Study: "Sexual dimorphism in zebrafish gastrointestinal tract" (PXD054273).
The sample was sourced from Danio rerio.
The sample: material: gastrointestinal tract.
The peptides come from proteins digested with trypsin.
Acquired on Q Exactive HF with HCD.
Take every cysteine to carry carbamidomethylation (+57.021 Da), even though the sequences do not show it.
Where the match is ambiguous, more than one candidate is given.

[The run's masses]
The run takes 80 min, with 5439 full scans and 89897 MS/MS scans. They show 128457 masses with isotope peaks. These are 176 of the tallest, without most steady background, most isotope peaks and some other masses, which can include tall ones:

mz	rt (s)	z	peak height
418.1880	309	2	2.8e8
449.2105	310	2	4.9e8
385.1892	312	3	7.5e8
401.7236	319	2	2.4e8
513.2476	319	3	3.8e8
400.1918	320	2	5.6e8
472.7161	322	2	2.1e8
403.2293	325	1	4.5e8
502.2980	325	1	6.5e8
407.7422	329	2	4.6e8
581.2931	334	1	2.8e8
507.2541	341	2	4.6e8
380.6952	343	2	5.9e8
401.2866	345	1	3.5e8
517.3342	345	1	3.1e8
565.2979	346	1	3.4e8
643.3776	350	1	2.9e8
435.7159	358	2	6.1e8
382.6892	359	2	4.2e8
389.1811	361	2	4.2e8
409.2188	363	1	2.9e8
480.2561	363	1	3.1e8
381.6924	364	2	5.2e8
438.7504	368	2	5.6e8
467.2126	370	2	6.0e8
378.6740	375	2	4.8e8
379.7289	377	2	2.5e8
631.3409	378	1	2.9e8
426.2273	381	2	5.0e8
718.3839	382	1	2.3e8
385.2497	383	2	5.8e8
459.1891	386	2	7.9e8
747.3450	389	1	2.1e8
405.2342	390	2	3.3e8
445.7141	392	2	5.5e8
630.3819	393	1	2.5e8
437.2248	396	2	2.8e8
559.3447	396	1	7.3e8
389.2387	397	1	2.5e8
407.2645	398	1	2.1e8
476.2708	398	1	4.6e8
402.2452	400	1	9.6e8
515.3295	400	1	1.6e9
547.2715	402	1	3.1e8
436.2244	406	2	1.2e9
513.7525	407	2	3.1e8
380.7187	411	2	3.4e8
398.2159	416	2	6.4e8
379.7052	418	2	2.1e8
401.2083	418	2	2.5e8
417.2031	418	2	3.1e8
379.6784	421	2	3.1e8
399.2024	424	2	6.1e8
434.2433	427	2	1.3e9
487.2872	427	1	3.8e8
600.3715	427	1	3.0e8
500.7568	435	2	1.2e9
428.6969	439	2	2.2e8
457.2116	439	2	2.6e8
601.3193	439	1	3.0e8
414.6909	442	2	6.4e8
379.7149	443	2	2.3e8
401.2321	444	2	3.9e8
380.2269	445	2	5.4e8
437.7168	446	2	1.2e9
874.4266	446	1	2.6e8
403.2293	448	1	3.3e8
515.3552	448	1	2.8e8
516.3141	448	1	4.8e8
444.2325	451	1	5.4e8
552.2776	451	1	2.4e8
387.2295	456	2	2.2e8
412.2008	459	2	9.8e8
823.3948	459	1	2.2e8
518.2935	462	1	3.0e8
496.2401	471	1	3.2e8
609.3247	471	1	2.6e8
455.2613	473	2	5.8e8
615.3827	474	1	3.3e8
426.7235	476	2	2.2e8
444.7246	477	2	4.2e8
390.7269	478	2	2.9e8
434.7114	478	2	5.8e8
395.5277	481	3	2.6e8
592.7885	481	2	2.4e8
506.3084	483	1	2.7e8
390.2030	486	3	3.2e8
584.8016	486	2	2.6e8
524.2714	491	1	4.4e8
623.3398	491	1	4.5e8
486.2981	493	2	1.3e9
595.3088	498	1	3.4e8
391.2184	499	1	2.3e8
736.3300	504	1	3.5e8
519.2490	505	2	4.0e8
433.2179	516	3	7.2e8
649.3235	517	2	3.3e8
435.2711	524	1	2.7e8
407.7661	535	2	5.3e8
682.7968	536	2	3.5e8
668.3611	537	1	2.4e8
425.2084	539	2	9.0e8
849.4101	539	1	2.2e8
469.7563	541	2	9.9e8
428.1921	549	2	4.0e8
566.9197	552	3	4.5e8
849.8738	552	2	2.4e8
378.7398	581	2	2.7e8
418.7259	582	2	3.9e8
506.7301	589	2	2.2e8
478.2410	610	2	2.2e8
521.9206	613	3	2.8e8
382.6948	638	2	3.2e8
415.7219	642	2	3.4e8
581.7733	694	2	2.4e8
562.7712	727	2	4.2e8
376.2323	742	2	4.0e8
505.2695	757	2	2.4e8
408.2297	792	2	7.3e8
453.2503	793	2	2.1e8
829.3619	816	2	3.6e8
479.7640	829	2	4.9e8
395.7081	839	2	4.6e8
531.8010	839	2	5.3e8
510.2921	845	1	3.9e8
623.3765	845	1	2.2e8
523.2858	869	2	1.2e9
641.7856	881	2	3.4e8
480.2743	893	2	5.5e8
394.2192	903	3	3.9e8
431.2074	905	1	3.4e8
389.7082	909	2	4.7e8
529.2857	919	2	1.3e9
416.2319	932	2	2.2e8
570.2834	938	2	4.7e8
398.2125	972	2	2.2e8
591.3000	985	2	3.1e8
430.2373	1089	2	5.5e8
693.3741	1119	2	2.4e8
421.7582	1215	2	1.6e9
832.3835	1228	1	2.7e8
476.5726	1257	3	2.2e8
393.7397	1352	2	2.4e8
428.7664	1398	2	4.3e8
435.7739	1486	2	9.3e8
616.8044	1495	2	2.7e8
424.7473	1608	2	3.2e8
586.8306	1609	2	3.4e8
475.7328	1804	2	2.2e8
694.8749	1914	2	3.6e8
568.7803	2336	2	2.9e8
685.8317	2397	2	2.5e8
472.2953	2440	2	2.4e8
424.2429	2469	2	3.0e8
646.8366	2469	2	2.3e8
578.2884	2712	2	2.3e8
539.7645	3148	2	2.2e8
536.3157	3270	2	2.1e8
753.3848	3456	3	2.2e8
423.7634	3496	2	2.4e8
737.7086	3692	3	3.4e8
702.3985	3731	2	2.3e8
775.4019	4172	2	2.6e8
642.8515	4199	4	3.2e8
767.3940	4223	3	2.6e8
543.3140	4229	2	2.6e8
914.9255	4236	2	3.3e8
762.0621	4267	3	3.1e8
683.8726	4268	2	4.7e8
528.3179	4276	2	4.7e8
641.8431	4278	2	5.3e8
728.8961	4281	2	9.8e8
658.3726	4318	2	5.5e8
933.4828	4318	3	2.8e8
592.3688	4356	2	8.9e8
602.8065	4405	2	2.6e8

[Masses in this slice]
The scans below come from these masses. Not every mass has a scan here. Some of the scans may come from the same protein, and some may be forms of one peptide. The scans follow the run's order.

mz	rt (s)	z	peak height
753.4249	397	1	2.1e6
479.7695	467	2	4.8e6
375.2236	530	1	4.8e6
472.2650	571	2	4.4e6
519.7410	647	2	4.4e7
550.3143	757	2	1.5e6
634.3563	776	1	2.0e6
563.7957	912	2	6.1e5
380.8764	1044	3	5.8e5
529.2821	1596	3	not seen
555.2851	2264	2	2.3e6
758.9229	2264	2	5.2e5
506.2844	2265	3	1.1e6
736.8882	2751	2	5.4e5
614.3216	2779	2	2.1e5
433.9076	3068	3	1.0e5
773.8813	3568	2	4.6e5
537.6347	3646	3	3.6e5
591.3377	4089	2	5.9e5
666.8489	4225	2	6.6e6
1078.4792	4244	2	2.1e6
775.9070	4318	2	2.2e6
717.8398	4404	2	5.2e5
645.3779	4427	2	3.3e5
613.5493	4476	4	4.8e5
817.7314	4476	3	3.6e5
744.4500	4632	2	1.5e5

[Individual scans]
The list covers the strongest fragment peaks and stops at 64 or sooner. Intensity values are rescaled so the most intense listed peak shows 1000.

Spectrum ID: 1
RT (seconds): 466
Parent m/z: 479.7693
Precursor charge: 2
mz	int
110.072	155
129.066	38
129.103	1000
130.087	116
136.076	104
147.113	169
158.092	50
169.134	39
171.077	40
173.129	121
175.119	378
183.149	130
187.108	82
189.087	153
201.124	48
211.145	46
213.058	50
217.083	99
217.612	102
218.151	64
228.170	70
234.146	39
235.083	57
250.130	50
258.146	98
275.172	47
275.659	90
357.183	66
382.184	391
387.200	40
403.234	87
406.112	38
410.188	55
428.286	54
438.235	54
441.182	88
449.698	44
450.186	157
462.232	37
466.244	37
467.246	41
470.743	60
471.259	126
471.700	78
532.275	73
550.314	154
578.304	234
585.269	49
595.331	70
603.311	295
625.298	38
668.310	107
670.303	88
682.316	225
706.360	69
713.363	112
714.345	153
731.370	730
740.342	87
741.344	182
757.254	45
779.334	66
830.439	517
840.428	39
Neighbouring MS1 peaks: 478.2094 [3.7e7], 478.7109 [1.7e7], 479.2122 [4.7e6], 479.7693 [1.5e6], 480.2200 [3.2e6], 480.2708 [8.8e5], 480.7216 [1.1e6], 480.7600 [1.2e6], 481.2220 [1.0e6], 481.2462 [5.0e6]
Ions assigned:
y1-NH3+: 158.092
y1+: 175.119
b2-NH3+: 211.145
b2+: 228.170
y6-H2O++: 357.183
y3+: 403.234
precursor-NH3++: 471.259
y4+: 532.275
y5+: 603.311
y6-H2O+: 713.363
y6-NH3+: 714.345
y6+: 731.370
y7+: 830.439
Call: KVQAEIDR - 0.99

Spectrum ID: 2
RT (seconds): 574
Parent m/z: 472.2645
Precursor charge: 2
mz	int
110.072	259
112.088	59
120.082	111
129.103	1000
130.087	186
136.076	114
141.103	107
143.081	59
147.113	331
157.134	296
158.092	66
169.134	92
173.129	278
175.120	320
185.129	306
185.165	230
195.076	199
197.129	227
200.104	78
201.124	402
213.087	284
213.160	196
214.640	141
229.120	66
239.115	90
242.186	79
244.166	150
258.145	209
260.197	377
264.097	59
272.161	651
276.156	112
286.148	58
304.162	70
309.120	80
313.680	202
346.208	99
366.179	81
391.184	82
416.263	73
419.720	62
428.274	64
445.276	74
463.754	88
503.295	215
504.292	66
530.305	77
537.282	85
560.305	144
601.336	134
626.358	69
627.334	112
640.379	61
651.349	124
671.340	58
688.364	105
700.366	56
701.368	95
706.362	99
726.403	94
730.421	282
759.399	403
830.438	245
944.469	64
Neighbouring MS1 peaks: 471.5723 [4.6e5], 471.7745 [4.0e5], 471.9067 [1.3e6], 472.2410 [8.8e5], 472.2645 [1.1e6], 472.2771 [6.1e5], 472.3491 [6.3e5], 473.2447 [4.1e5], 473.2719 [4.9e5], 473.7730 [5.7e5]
Ions assigned:
y1-H2O+: 129.103
y1-NH3+: 130.087
y1+: 147.113
a2+: 157.134
b2+: 185.129
y2-NH3+: 258.145
y3+: 346.208
y4+: 445.276
precursor-NH3++: 463.754
y5+: 560.305
b7-H2O+: 651.349
y6-NH3+: 671.340
y6+: 688.364
y7+: 759.399
y8+: 830.438
Call: LAAQDVAQK - 0.99

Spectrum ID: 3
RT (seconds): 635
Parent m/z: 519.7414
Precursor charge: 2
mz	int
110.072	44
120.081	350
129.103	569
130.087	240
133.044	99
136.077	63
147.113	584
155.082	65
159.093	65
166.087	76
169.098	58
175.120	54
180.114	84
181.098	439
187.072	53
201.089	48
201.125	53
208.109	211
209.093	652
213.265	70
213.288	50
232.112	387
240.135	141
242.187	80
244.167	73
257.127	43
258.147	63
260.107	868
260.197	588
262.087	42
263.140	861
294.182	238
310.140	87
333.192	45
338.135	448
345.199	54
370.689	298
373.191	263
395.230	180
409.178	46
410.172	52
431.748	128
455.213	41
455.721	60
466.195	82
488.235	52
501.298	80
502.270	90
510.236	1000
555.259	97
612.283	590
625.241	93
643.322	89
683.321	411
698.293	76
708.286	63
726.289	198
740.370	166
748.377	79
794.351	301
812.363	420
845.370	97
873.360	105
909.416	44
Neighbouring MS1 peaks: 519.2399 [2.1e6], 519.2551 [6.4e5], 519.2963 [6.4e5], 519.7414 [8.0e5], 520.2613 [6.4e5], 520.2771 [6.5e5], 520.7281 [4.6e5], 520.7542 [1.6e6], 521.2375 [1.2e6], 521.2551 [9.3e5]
Ions assigned: no ion series assigned
Call: unidentified

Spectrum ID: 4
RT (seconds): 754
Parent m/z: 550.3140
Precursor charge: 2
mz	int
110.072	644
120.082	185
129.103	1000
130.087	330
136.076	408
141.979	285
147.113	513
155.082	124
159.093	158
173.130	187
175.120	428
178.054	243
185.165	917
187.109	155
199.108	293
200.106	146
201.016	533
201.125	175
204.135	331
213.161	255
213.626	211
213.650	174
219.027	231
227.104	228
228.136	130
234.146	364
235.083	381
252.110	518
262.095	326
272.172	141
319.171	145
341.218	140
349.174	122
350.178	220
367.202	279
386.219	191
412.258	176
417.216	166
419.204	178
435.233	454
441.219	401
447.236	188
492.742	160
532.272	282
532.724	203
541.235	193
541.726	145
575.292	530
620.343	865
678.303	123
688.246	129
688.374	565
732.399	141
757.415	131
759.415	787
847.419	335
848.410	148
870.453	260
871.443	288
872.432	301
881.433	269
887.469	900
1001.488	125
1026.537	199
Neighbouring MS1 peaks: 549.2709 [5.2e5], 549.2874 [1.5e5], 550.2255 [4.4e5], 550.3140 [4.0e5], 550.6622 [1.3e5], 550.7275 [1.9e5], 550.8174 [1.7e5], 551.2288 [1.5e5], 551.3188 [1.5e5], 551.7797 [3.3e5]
Ions assigned:
y1+: 175.120
a2+: 185.165
b2+: 213.161
y3+: 319.171
b3+: 341.218
b4+: 412.258
y8-H2O++: 435.233
y4+: 447.236
y5+: 575.292
y6+: 688.374
y7+: 759.415
y8-NH3+: 870.453
y8+: 887.469
Call: LVQAIQQSGR - 0.99

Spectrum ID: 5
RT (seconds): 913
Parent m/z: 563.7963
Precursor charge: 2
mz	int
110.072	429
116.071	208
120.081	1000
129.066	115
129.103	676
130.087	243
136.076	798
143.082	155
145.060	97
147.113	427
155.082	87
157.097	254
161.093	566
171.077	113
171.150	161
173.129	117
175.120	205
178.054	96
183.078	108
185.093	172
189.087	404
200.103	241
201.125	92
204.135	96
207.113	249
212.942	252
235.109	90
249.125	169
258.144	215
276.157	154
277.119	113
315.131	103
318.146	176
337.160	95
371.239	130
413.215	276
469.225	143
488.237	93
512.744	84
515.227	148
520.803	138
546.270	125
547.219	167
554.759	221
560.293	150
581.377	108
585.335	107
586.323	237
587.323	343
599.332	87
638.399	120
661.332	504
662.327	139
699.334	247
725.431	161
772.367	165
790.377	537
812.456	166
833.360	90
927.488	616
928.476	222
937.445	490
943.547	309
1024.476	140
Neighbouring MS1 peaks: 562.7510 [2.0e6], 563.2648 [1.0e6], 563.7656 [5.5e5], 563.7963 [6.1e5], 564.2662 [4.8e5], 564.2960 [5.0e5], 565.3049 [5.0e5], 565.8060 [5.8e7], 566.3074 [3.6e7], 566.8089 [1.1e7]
Ions assigned:
y1+: 175.120
b2-NH3+: 183.078
b2+: 200.103
b3+: 315.131
y3+: 371.239
y5+: 581.377
y6+: 638.399
y7+: 725.431
y8+: 812.456
y9+: 927.488
Call: AQDSSGPLPVR - 0.90

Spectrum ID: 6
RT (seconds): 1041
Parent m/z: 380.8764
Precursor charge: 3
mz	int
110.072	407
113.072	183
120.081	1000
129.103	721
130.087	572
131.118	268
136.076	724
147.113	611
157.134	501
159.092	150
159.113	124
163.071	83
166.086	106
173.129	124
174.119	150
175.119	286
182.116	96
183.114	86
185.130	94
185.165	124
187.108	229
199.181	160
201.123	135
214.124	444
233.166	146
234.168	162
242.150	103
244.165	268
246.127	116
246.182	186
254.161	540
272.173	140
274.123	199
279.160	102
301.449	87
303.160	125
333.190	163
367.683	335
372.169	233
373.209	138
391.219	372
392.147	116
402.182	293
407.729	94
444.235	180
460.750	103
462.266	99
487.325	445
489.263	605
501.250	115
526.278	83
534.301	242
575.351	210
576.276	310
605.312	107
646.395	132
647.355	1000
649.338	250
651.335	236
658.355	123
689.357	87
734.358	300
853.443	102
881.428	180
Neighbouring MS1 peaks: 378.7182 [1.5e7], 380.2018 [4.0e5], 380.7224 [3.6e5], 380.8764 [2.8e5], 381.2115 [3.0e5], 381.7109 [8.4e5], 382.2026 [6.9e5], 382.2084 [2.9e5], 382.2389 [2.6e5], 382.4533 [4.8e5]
Ions assigned:
imm H: 110.072
imm F: 120.081
y1-H2O+: 129.103
y1-NH3+: 130.087
y1+: 147.113
b3-H2O++: 187.108
b2+: 254.161
b5++: 303.160
b6++: 367.683
b3-H2O+: 373.209
b3+: 391.219
int. DEF: 392.147
y7++: 444.235
b5+: 605.312
y5+: 651.335
b6+: 734.358
b7+: 881.428
Call: RPHVDEFLK - 0.99

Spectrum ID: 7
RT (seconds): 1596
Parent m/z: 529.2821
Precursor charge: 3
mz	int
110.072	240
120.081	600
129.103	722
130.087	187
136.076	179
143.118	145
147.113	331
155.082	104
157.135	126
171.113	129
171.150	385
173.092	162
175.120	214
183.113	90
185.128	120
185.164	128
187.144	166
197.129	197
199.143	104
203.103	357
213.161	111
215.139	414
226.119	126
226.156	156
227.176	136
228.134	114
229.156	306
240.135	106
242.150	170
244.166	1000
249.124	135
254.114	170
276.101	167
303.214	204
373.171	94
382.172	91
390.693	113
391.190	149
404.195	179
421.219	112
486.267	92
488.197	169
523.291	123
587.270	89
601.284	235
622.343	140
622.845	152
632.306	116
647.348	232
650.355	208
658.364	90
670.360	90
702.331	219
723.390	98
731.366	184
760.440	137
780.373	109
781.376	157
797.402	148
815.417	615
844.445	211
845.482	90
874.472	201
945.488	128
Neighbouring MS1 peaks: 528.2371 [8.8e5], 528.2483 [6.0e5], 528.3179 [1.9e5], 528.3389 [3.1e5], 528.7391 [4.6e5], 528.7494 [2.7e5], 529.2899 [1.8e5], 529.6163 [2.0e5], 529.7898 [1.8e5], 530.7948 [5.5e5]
Ions assigned:
a2+: 173.092
y1+: 175.120
b3-H2O+: 254.114
y2+: 303.214
b5-H2O+: 382.172
y15+++: 486.267
y12++: 622.343
y12++ 13C: 622.845
y6+: 647.348
y7+: 760.440
y8+: 874.472
Call: EAAAGALQNITAGDKR - 0.90

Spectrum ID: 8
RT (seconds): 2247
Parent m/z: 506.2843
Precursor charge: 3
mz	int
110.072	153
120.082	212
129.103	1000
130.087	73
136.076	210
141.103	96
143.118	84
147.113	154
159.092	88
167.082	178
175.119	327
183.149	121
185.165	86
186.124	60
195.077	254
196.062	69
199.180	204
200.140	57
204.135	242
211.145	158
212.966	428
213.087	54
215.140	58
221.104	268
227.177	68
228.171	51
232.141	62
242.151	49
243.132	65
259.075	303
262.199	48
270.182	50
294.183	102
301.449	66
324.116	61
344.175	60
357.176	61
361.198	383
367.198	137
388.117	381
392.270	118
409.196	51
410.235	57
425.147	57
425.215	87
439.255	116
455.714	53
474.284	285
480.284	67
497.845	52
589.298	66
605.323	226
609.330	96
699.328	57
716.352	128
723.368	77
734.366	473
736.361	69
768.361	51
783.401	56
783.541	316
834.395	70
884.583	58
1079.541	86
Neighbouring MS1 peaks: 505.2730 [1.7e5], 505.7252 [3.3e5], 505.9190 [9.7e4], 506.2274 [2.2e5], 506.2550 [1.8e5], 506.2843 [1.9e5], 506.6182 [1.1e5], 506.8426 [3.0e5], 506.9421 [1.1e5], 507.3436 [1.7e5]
Ions assigned:
y1-H2O+: 129.103
y1-NH3+: 130.087
imm Y: 136.076
y1+: 147.113
y2-H2O+: 186.124
y2+: 204.135
b2-NH3+: 211.145
b2+: 228.171
y3+: 367.198
y4+: 480.284
y5+: 609.330
y6+: 723.368
y7-NH3+: 834.395
y9+: 1079.541
Call: VKPLLDQNELYGK - 0.99

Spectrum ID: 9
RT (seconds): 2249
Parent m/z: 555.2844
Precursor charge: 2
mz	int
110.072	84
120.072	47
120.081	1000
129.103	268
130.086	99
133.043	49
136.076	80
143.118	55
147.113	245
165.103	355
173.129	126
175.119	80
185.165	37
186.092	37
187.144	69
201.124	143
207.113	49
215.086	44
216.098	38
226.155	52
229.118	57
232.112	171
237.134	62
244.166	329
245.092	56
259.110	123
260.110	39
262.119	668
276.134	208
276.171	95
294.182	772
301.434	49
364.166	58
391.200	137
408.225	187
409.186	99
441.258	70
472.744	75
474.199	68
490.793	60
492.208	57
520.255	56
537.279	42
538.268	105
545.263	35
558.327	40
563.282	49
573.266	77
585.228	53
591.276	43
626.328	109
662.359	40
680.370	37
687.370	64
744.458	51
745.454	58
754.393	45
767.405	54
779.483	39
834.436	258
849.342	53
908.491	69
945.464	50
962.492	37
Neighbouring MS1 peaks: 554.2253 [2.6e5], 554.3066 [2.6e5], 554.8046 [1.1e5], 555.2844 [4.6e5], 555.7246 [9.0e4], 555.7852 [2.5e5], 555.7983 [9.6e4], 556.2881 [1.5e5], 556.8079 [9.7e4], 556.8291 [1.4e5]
Ions assigned:
imm F: 120.081
y1-H2O+: 129.103
y1-NH3+: 130.086
y1+: 147.113
y2-H2O+: 226.155
y2+: 244.166
b2-NH3+: 259.110
b2+: 276.134
y8-H2O++: 472.744
int. FENT: 492.208
y5+: 558.327
y6+: 687.370
y7+: 834.436
y8+: 962.492
Call: FQFENTVPK - 0.99

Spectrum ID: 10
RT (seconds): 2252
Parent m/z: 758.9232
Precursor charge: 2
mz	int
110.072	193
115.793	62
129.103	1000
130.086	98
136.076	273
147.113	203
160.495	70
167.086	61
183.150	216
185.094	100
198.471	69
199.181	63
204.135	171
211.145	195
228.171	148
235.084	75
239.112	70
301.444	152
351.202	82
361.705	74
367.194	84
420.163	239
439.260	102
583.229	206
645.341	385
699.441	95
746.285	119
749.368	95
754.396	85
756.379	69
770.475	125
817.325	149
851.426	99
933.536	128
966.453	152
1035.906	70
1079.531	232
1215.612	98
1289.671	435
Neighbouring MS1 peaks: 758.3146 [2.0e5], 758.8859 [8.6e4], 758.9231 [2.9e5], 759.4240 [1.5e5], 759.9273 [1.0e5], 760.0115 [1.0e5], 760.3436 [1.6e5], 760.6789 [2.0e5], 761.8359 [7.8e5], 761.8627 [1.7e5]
The same neutral mass as scan 8, in a different charge state and at about the same time. Shared peaks include that scan's b2+, y1+, y2+, y3+ and y9+.
Ions assigned:
y1-H2O+: 129.103
y1-NH3+: 130.086
imm Y: 136.076
y1+: 147.113
y2+: 204.135
b2-NH3+: 211.145
b2+: 228.171
y3+: 367.194
y11++: 645.341
y7+: 851.426
y8+: 966.453
y9+: 1079.531
y11+: 1289.671
Call: VKPLLDQNELYGK - 0.99

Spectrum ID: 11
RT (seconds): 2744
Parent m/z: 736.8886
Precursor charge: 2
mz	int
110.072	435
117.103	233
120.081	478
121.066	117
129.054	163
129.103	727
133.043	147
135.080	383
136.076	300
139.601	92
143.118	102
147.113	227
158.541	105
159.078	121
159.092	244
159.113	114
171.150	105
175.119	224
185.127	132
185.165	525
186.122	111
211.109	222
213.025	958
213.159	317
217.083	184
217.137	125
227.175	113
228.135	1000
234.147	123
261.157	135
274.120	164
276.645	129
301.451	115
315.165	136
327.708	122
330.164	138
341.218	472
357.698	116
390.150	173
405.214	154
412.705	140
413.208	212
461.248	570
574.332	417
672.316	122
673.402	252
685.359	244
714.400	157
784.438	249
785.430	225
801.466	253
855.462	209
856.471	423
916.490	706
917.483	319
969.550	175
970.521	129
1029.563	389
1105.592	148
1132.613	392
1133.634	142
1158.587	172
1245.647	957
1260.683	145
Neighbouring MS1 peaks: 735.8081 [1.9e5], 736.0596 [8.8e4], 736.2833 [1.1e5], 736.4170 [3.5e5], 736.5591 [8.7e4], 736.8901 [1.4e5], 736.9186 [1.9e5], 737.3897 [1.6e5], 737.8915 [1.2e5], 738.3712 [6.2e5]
Ions assigned:
y1+: 175.119
b2-NH3+: 211.109
b2+: 228.135
b3+: 315.165
int. QVI: 341.218
y4+: 461.248
y5+: 574.332
b6+: 672.316
y6+: 673.402
y7-NH3+: 784.438
y7+: 801.466
y8+: 916.490
y9+: 1029.563
y11+: 1245.647
Call: VQSEIDQVIGQTR - 0.99

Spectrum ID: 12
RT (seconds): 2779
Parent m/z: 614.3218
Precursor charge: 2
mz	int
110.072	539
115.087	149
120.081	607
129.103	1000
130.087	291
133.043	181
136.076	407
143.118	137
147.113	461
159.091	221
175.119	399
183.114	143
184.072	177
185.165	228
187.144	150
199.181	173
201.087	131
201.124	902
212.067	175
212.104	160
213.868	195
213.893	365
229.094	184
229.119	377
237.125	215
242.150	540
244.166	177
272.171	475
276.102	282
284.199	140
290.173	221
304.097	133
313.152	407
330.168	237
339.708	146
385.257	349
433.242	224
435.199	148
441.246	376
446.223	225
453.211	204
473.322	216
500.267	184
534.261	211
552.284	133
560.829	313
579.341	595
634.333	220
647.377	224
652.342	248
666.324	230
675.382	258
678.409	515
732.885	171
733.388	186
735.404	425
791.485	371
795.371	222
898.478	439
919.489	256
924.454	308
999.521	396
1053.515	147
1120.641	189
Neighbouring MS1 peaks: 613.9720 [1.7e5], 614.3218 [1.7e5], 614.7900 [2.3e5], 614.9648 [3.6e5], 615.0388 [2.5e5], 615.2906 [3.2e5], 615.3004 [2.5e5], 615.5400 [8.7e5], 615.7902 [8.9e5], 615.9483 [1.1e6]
Ions assigned:
imm F: 120.081
y1-H2O+: 129.103
y1-NH3+: 130.087
imm Y: 136.076
y1+: 147.113
a2+: 201.124
b2+: 229.119
b3+: 330.168
y4+: 473.322
y8++: 500.267
y6+: 735.404
y7+: 898.478
y8+: 999.521
Call: DITYFDGLRK - 0.98
Probably mixed in: HDLSVNEEGSQTISAQK (3+, m/z 614.97): y4+ 433.242, b4+ 453.211, y6+ 647.377, b6+ 666.324, y9+ 919.489

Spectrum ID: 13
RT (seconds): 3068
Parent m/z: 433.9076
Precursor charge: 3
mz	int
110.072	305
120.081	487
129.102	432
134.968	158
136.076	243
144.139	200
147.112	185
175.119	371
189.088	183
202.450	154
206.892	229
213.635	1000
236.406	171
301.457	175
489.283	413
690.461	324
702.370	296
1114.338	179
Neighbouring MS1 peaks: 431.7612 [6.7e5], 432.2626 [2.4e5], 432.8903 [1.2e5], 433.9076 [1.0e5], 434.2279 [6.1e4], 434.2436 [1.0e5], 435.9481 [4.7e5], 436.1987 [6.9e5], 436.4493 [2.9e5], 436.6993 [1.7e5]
Ions assigned: no ion series assigned
Call: no confident match

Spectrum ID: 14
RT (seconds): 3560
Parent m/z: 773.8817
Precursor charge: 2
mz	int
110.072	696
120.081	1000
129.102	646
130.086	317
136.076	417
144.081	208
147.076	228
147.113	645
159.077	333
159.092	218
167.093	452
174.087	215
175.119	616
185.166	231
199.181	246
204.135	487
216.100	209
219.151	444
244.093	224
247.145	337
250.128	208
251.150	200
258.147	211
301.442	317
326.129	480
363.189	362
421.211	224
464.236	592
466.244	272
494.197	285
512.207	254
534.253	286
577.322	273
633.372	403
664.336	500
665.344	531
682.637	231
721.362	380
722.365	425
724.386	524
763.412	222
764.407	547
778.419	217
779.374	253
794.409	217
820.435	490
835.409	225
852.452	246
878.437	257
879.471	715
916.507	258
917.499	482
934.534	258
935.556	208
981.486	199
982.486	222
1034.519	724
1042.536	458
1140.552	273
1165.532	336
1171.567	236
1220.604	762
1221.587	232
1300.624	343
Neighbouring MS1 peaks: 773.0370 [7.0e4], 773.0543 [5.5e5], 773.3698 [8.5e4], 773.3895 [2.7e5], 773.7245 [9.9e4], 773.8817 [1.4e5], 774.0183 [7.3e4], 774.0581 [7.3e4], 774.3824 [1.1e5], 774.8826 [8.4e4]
Ions assigned:
imm F: 120.081
imm Y: 136.076
y1+: 175.119
a2+: 219.151
b2+: 247.145
y3+: 466.244
y6+: 778.419
y7+: 879.471
y8+: 1042.536
y9+: 1171.567
y10+: 1300.624
Call: VFEEYTQALYQR - 0.99

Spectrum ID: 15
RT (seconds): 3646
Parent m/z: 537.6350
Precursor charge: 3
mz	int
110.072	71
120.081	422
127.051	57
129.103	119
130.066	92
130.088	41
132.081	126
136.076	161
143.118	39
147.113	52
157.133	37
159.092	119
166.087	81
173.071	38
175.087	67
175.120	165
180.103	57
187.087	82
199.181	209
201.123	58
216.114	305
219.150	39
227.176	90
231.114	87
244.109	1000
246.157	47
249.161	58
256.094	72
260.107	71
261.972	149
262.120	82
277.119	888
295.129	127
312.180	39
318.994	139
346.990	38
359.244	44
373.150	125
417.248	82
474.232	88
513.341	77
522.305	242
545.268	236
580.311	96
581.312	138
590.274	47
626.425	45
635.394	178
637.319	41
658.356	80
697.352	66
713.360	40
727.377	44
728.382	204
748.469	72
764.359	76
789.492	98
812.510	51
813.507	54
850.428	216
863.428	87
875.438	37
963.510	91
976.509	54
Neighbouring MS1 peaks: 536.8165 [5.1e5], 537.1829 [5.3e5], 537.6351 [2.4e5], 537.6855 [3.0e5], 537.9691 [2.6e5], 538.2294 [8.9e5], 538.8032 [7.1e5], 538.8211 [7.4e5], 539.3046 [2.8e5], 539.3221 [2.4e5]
Ions assigned:
imm Y: 136.076
y1+: 175.120
y2+: 246.157
y3+: 359.244
y4+: 522.305
y5+: 635.394
y6+: 748.469
b6+: 764.359
b7+: 863.428
b8+: 976.509
Call: KYQNTEVLLYLAR - 0.90

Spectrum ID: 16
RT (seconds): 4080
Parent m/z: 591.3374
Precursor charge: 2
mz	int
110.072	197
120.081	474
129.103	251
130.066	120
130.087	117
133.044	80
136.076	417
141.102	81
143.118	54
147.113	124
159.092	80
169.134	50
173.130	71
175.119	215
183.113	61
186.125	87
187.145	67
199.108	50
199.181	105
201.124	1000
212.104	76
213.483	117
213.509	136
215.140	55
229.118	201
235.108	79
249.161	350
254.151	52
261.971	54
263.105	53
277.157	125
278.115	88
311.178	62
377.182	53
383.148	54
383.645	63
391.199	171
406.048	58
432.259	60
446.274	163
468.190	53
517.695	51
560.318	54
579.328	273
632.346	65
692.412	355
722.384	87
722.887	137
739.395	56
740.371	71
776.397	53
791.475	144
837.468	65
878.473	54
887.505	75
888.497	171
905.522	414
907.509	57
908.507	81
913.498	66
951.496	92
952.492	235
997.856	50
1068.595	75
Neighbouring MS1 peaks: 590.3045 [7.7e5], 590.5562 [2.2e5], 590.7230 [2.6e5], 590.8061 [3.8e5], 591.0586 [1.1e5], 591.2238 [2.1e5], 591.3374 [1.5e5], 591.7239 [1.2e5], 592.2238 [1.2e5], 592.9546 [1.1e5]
Ions assigned:
imm F: 120.081
imm Y: 136.076
y1+: 175.119
a2+: 249.161
b2+: 277.157
int. YNV: 377.182
b3+: 391.199
y4+: 432.259
y5+: 579.328
y6+: 692.412
y7+: 791.475
y8-H2O+: 887.505
y8-NH3+: 888.497
y8+: 905.522
y9+: 1068.595
Call: IYNVLFSAVR - 0.99

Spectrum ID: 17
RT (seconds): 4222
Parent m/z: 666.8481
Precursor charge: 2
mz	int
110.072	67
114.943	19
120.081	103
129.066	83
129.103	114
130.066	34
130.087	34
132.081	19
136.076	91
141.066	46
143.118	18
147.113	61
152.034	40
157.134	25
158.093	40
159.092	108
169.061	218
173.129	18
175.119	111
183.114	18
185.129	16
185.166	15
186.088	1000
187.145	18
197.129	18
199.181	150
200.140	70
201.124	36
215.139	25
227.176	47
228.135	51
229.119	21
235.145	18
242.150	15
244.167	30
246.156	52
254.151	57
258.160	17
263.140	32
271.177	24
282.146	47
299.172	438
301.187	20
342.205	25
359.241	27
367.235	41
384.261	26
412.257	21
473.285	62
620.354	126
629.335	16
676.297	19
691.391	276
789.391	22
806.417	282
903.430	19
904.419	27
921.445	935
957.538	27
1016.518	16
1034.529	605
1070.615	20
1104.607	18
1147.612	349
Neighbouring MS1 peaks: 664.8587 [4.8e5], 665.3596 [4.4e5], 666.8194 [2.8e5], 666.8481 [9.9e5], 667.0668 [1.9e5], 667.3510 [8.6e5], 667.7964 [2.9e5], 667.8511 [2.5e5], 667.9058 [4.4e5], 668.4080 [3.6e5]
Ions assigned:
imm F: 120.081
int. LA-CO: 157.134
a2+: 158.093
b2-NH3+: 169.061
y1+: 175.119
int. LA: 185.129
b2+: 186.088
int. LI-CO: 199.181
int. NL-CO: 200.140
int. ID-CO: 201.124
int. LI: 227.176
int. NL: 228.135
int. ID: 229.119
int. QL: 242.150
y2+: 246.156
a3+: 271.177
b3-NH3+: 282.146
b3+: 299.172
int. LID: 342.205
y3+: 359.241
a4+: 384.261
b4+: 412.257
y4+: 473.285
y5+: 620.354
y11-H2O++: 629.335
y6+: 691.391
y7-NH3+: 789.391
y7+: 806.417
y8-H2O+: 903.430
y8-NH3+: 904.419
y8+: 921.445
y9-H2O+: 1016.518
y9+: 1034.529
y10+: 1147.612
Call: GQLIDDAFNLAR - 0.99

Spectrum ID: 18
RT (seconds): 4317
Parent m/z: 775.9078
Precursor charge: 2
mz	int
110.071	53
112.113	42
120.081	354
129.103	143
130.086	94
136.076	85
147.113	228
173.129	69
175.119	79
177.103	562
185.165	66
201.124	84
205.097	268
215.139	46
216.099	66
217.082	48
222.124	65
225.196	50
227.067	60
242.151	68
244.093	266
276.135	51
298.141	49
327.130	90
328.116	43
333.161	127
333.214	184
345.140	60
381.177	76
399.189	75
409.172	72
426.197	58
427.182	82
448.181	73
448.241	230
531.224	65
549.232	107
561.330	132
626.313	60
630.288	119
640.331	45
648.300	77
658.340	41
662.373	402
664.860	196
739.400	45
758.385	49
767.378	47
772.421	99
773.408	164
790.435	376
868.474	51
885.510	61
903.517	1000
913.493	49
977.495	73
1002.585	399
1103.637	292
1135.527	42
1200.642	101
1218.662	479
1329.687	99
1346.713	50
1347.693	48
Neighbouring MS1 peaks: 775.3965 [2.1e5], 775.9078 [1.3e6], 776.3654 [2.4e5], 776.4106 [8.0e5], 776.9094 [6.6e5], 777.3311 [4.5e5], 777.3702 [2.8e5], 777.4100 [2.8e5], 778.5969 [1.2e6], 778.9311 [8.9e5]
Ions assigned:
imm F: 120.081
y1-H2O+: 129.103
y1-NH3+: 130.086
y1+: 147.113
int. TV-CO: 173.129
a2+: 177.103
int. TV: 201.124
b2+: 205.097
int. TI: 215.139
int. QD-CO: 216.099
int. DT: 217.082
int. LQ: 242.151
int. QD: 244.093
int. FQ: 276.135
int. QDT-H2O: 327.130
y3+: 333.214
int. QDT: 345.140
b4+: 448.181
y4+: 448.241
b5-H2O+: 531.224
b5+: 549.232
y5+: 561.330
b6-H2O+: 630.288
b6+: 648.300
y6+: 662.373
y12-H2O++: 664.860
y7-H2O+: 772.421
y7-NH3+: 773.408
y7+: 790.435
y8-H2O+: 885.510
y8+: 903.517
y9+: 1002.585
y10+: 1103.637
y11-H2O+: 1200.642
y11+: 1218.662
y12-NH3+: 1329.687
y12+: 1346.713
Call: GFQDTVLQTIDSVK - 0.99

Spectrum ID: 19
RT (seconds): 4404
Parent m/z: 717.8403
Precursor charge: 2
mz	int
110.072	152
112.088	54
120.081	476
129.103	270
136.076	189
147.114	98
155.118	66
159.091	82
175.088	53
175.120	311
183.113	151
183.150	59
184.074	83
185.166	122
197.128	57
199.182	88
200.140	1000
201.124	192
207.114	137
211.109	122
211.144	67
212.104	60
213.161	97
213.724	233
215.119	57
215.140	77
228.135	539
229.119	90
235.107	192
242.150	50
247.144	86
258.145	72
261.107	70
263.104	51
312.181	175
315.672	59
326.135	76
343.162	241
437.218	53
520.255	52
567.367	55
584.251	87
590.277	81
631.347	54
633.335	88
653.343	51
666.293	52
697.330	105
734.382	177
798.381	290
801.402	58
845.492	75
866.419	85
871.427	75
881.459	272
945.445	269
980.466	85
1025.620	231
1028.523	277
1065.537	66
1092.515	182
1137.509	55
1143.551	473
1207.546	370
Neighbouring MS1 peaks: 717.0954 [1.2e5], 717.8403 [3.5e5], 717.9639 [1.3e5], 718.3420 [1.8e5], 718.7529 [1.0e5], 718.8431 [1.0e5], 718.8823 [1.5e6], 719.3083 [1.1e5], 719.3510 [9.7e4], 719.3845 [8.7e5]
Ions assigned:
imm R-NH3: 112.088
imm F: 120.081
y1+: 175.120
int. TL-H2O: 197.128
a2+: 200.140
int. LD-CO: 201.124
b2-NH3+: 211.109
int. TL: 215.140
b2+: 228.135
int. LD: 229.119
int. DF-CO: 235.107
int. DF: 263.104
b3-NH3+: 326.135
b3+: 343.162
y3+: 437.218
y4-CH4SO+: 520.255
y4+: 584.251
y5-CH4SO+: 633.335
y5+: 697.330
y6-CH4SO+: 734.382
y6+: 798.381
y7-CH4SO+: 881.459
y7+: 945.445
b8-H2O+: 980.466
y8-CH4SO+: 1028.523
y8+: 1092.515
y9-CH4SO+: 1143.551
y9+: 1207.546
Call: NLDFFTLM[Oxidation]FDR - 0.99

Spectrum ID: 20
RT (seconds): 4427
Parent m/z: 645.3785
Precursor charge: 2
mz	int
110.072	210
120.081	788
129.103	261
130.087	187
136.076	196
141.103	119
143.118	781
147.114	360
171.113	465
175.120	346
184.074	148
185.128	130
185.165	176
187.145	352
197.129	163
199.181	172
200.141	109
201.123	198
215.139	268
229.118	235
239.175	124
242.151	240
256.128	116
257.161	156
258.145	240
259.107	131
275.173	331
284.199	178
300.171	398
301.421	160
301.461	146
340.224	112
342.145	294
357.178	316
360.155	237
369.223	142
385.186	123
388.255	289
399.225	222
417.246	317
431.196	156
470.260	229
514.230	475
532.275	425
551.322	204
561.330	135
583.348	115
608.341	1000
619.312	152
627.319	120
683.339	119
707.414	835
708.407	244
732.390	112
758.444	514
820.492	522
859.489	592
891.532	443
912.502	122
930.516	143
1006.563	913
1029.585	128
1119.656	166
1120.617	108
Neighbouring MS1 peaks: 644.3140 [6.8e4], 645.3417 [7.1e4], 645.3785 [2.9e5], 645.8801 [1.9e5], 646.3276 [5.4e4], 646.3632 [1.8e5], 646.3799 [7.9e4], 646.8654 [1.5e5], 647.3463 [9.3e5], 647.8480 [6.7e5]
Ions assigned:
y1-H2O+: 129.103
y1-NH3+: 130.087
imm Y: 136.076
a2+: 143.118
y1+: 147.114
b2+: 171.113
int. AL: 185.128
int. ID-CO: 201.123
int. ID: 229.118
int. IQ: 242.151
y2-H2O+: 257.161
y2-NH3+: 258.145
y2+: 275.173
b3+: 284.199
y3+: 388.255
b4+: 399.225
b5+: 470.260
y4+: 551.322
b6+: 583.348
y5+: 608.341
y6+: 707.414
y7+: 820.492
y8+: 891.532
y9+: 1006.563
y10+: 1119.656
Call: GLIDALVGYIQK - 0.99

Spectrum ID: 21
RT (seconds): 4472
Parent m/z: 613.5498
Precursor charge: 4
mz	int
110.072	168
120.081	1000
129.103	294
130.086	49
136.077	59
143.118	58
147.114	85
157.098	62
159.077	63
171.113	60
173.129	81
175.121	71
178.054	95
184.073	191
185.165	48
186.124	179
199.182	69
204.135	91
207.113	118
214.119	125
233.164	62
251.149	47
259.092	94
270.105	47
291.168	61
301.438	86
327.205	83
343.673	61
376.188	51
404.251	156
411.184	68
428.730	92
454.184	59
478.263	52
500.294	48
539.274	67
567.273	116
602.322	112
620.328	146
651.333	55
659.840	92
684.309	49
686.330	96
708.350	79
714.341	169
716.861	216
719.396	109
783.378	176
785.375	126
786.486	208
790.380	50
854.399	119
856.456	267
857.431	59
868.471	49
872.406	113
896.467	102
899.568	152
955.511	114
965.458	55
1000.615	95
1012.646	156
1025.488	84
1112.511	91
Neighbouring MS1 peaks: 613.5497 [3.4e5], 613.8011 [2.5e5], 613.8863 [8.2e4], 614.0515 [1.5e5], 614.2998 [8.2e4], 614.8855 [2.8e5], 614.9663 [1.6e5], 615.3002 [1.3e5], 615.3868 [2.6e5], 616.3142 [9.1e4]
Ions assigned:
imm H: 110.072
imm F: 120.081
a2+: 129.103
y1-NH3+: 130.086
y1+: 147.114
b2+: 157.098
int. AS: 159.077
y2-H2O+: 186.124
y2+: 204.135
int. HI: 251.149
y3+: 291.168
y4+: 404.251
int. CHI: 411.184
y8++: 428.730
b4+: 454.184
y9++: 478.263
a5+: 539.274
b5+: 567.273
y11++: 602.322
y6+: 620.328
y12-NH3++: 651.333
y12++: 659.840
y13-NH3++: 708.350
b6+: 714.341
y13++: 716.861
y7+: 719.396
b7+: 785.375
y14++: 790.380
b8-H2O+: 854.399
y8+: 856.456
b8+: 872.406
y9+: 955.511
Call: GVCHIFASFNDTFVHVTDLSGK - 0.99

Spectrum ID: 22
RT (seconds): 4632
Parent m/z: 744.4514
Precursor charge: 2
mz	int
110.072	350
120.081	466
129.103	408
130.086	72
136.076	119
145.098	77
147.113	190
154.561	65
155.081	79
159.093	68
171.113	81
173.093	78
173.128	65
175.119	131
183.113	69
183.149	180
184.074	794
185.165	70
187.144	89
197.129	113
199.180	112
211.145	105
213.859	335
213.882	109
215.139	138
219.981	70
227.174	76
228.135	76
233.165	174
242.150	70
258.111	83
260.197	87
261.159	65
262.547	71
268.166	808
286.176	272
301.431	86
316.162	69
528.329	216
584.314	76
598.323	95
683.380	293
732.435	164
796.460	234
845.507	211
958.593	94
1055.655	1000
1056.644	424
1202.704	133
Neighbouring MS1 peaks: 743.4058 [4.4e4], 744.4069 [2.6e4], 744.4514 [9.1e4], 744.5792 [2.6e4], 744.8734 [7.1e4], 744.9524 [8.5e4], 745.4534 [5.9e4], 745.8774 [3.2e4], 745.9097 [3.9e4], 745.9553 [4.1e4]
Ions assigned:
imm F: 120.081
y1-H2O+: 129.103
y1-NH3+: 130.086
a2+: 145.098
y1+: 147.113
b2-H2O+: 155.081
b2+: 173.093
int. PI-CO: 183.149
int. TL-CO: 187.144
int. TL-H2O: 197.129
int. IL-CO: 199.180
int. PI: 211.145
int. TL: 215.139
int. IL: 227.174
int. LF-CO: 233.165
y2+: 260.197
int. LF: 261.159
b3-H2O+: 268.166
b3+: 286.176
y9++: 528.329
int. PILME: 584.314
int. PILMEV: 683.380
y6+: 732.435
y7+: 845.507
y8+: 958.593
y9+: 1055.655
y10+: 1202.704
Call: ATLFPILMEVILK - 0.99

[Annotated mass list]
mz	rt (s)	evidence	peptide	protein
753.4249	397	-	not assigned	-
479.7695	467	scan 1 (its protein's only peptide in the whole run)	KVQAEIDR	cyp2ad2 (rests on one peptide)
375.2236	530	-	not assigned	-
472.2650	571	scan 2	LAAQDVAQK	rps14
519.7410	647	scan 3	not assigned	-
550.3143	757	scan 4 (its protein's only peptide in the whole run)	LVQAIQQSGR	dtymk (rests on one peptide)
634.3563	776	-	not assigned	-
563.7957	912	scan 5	AQDSSGPLPVR	rab3gap2
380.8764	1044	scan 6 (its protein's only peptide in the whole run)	RPHVDEFLK	ctdsp1 (rests on one peptide)
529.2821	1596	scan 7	EAAAGALQNITAGDKR	pkp3a
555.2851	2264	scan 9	FQFENTVPK	anpeplb
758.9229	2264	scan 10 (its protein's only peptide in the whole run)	VKPLLDQNELYGK	sf3a3 (rests on one peptide)
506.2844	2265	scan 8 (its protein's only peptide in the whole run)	VKPLLDQNELYGK	sf3a3 (rests on one peptide)
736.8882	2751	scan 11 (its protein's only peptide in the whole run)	VQSEIDQVIGQTR	cyp2ae1 (rests on one peptide)
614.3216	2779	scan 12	DITYFDGLRK	pkp3a
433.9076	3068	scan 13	not assigned	-
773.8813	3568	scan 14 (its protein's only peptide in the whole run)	VFEEYTQALYQR	selenot1a (rests on one peptide)
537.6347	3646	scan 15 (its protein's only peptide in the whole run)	KYQNTEVLLYLAR	ctr9 (rests on one peptide)
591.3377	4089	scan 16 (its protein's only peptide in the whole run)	IYNVLFSAVR	ugt5f1 (rests on one peptide)
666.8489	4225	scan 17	GQLIDDAFNLAR	anpeplb
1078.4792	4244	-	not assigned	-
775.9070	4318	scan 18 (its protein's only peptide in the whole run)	GFQDTVLQTIDSVK	ephx5 (rests on one peptide)
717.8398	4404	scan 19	NLDFFTLM[Oxidation]FDR	anpeplb
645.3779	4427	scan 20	GLIDALVGYIQK	pkp3a
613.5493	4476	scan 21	GVCHIFASFNDTFVHVTDLSGK	rps14
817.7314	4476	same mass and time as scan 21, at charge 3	GVCHIFASFNDTFVHVTDLSGK	rps14
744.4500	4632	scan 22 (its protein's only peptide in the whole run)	ATLFPILMEVILK	mrpl48 (rests on one peptide)

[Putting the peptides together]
- Scans 2 and 21: 2 peptides of Small ribosomal subunit protein uS11 (rps14, Q6PBW3). These scans cover residues 29-50 and 76-84 of its 151 residues.
- Scans 7, 12 and 20: 3 peptides of Plakophilin-3a (pkp3a, Q1JPT2). These scans cover residues 573-584, 695-710 and 807-816 of its 869 residues.
- Scans 9, 17 and 19: 3 peptides of Alanyl (Membrane) aminopeptidase-like b isoform X1 (anpeplb, A0AC58HTJ3). These scans cover residues 499-507, 641-652 and 683-693 of its 946 residues.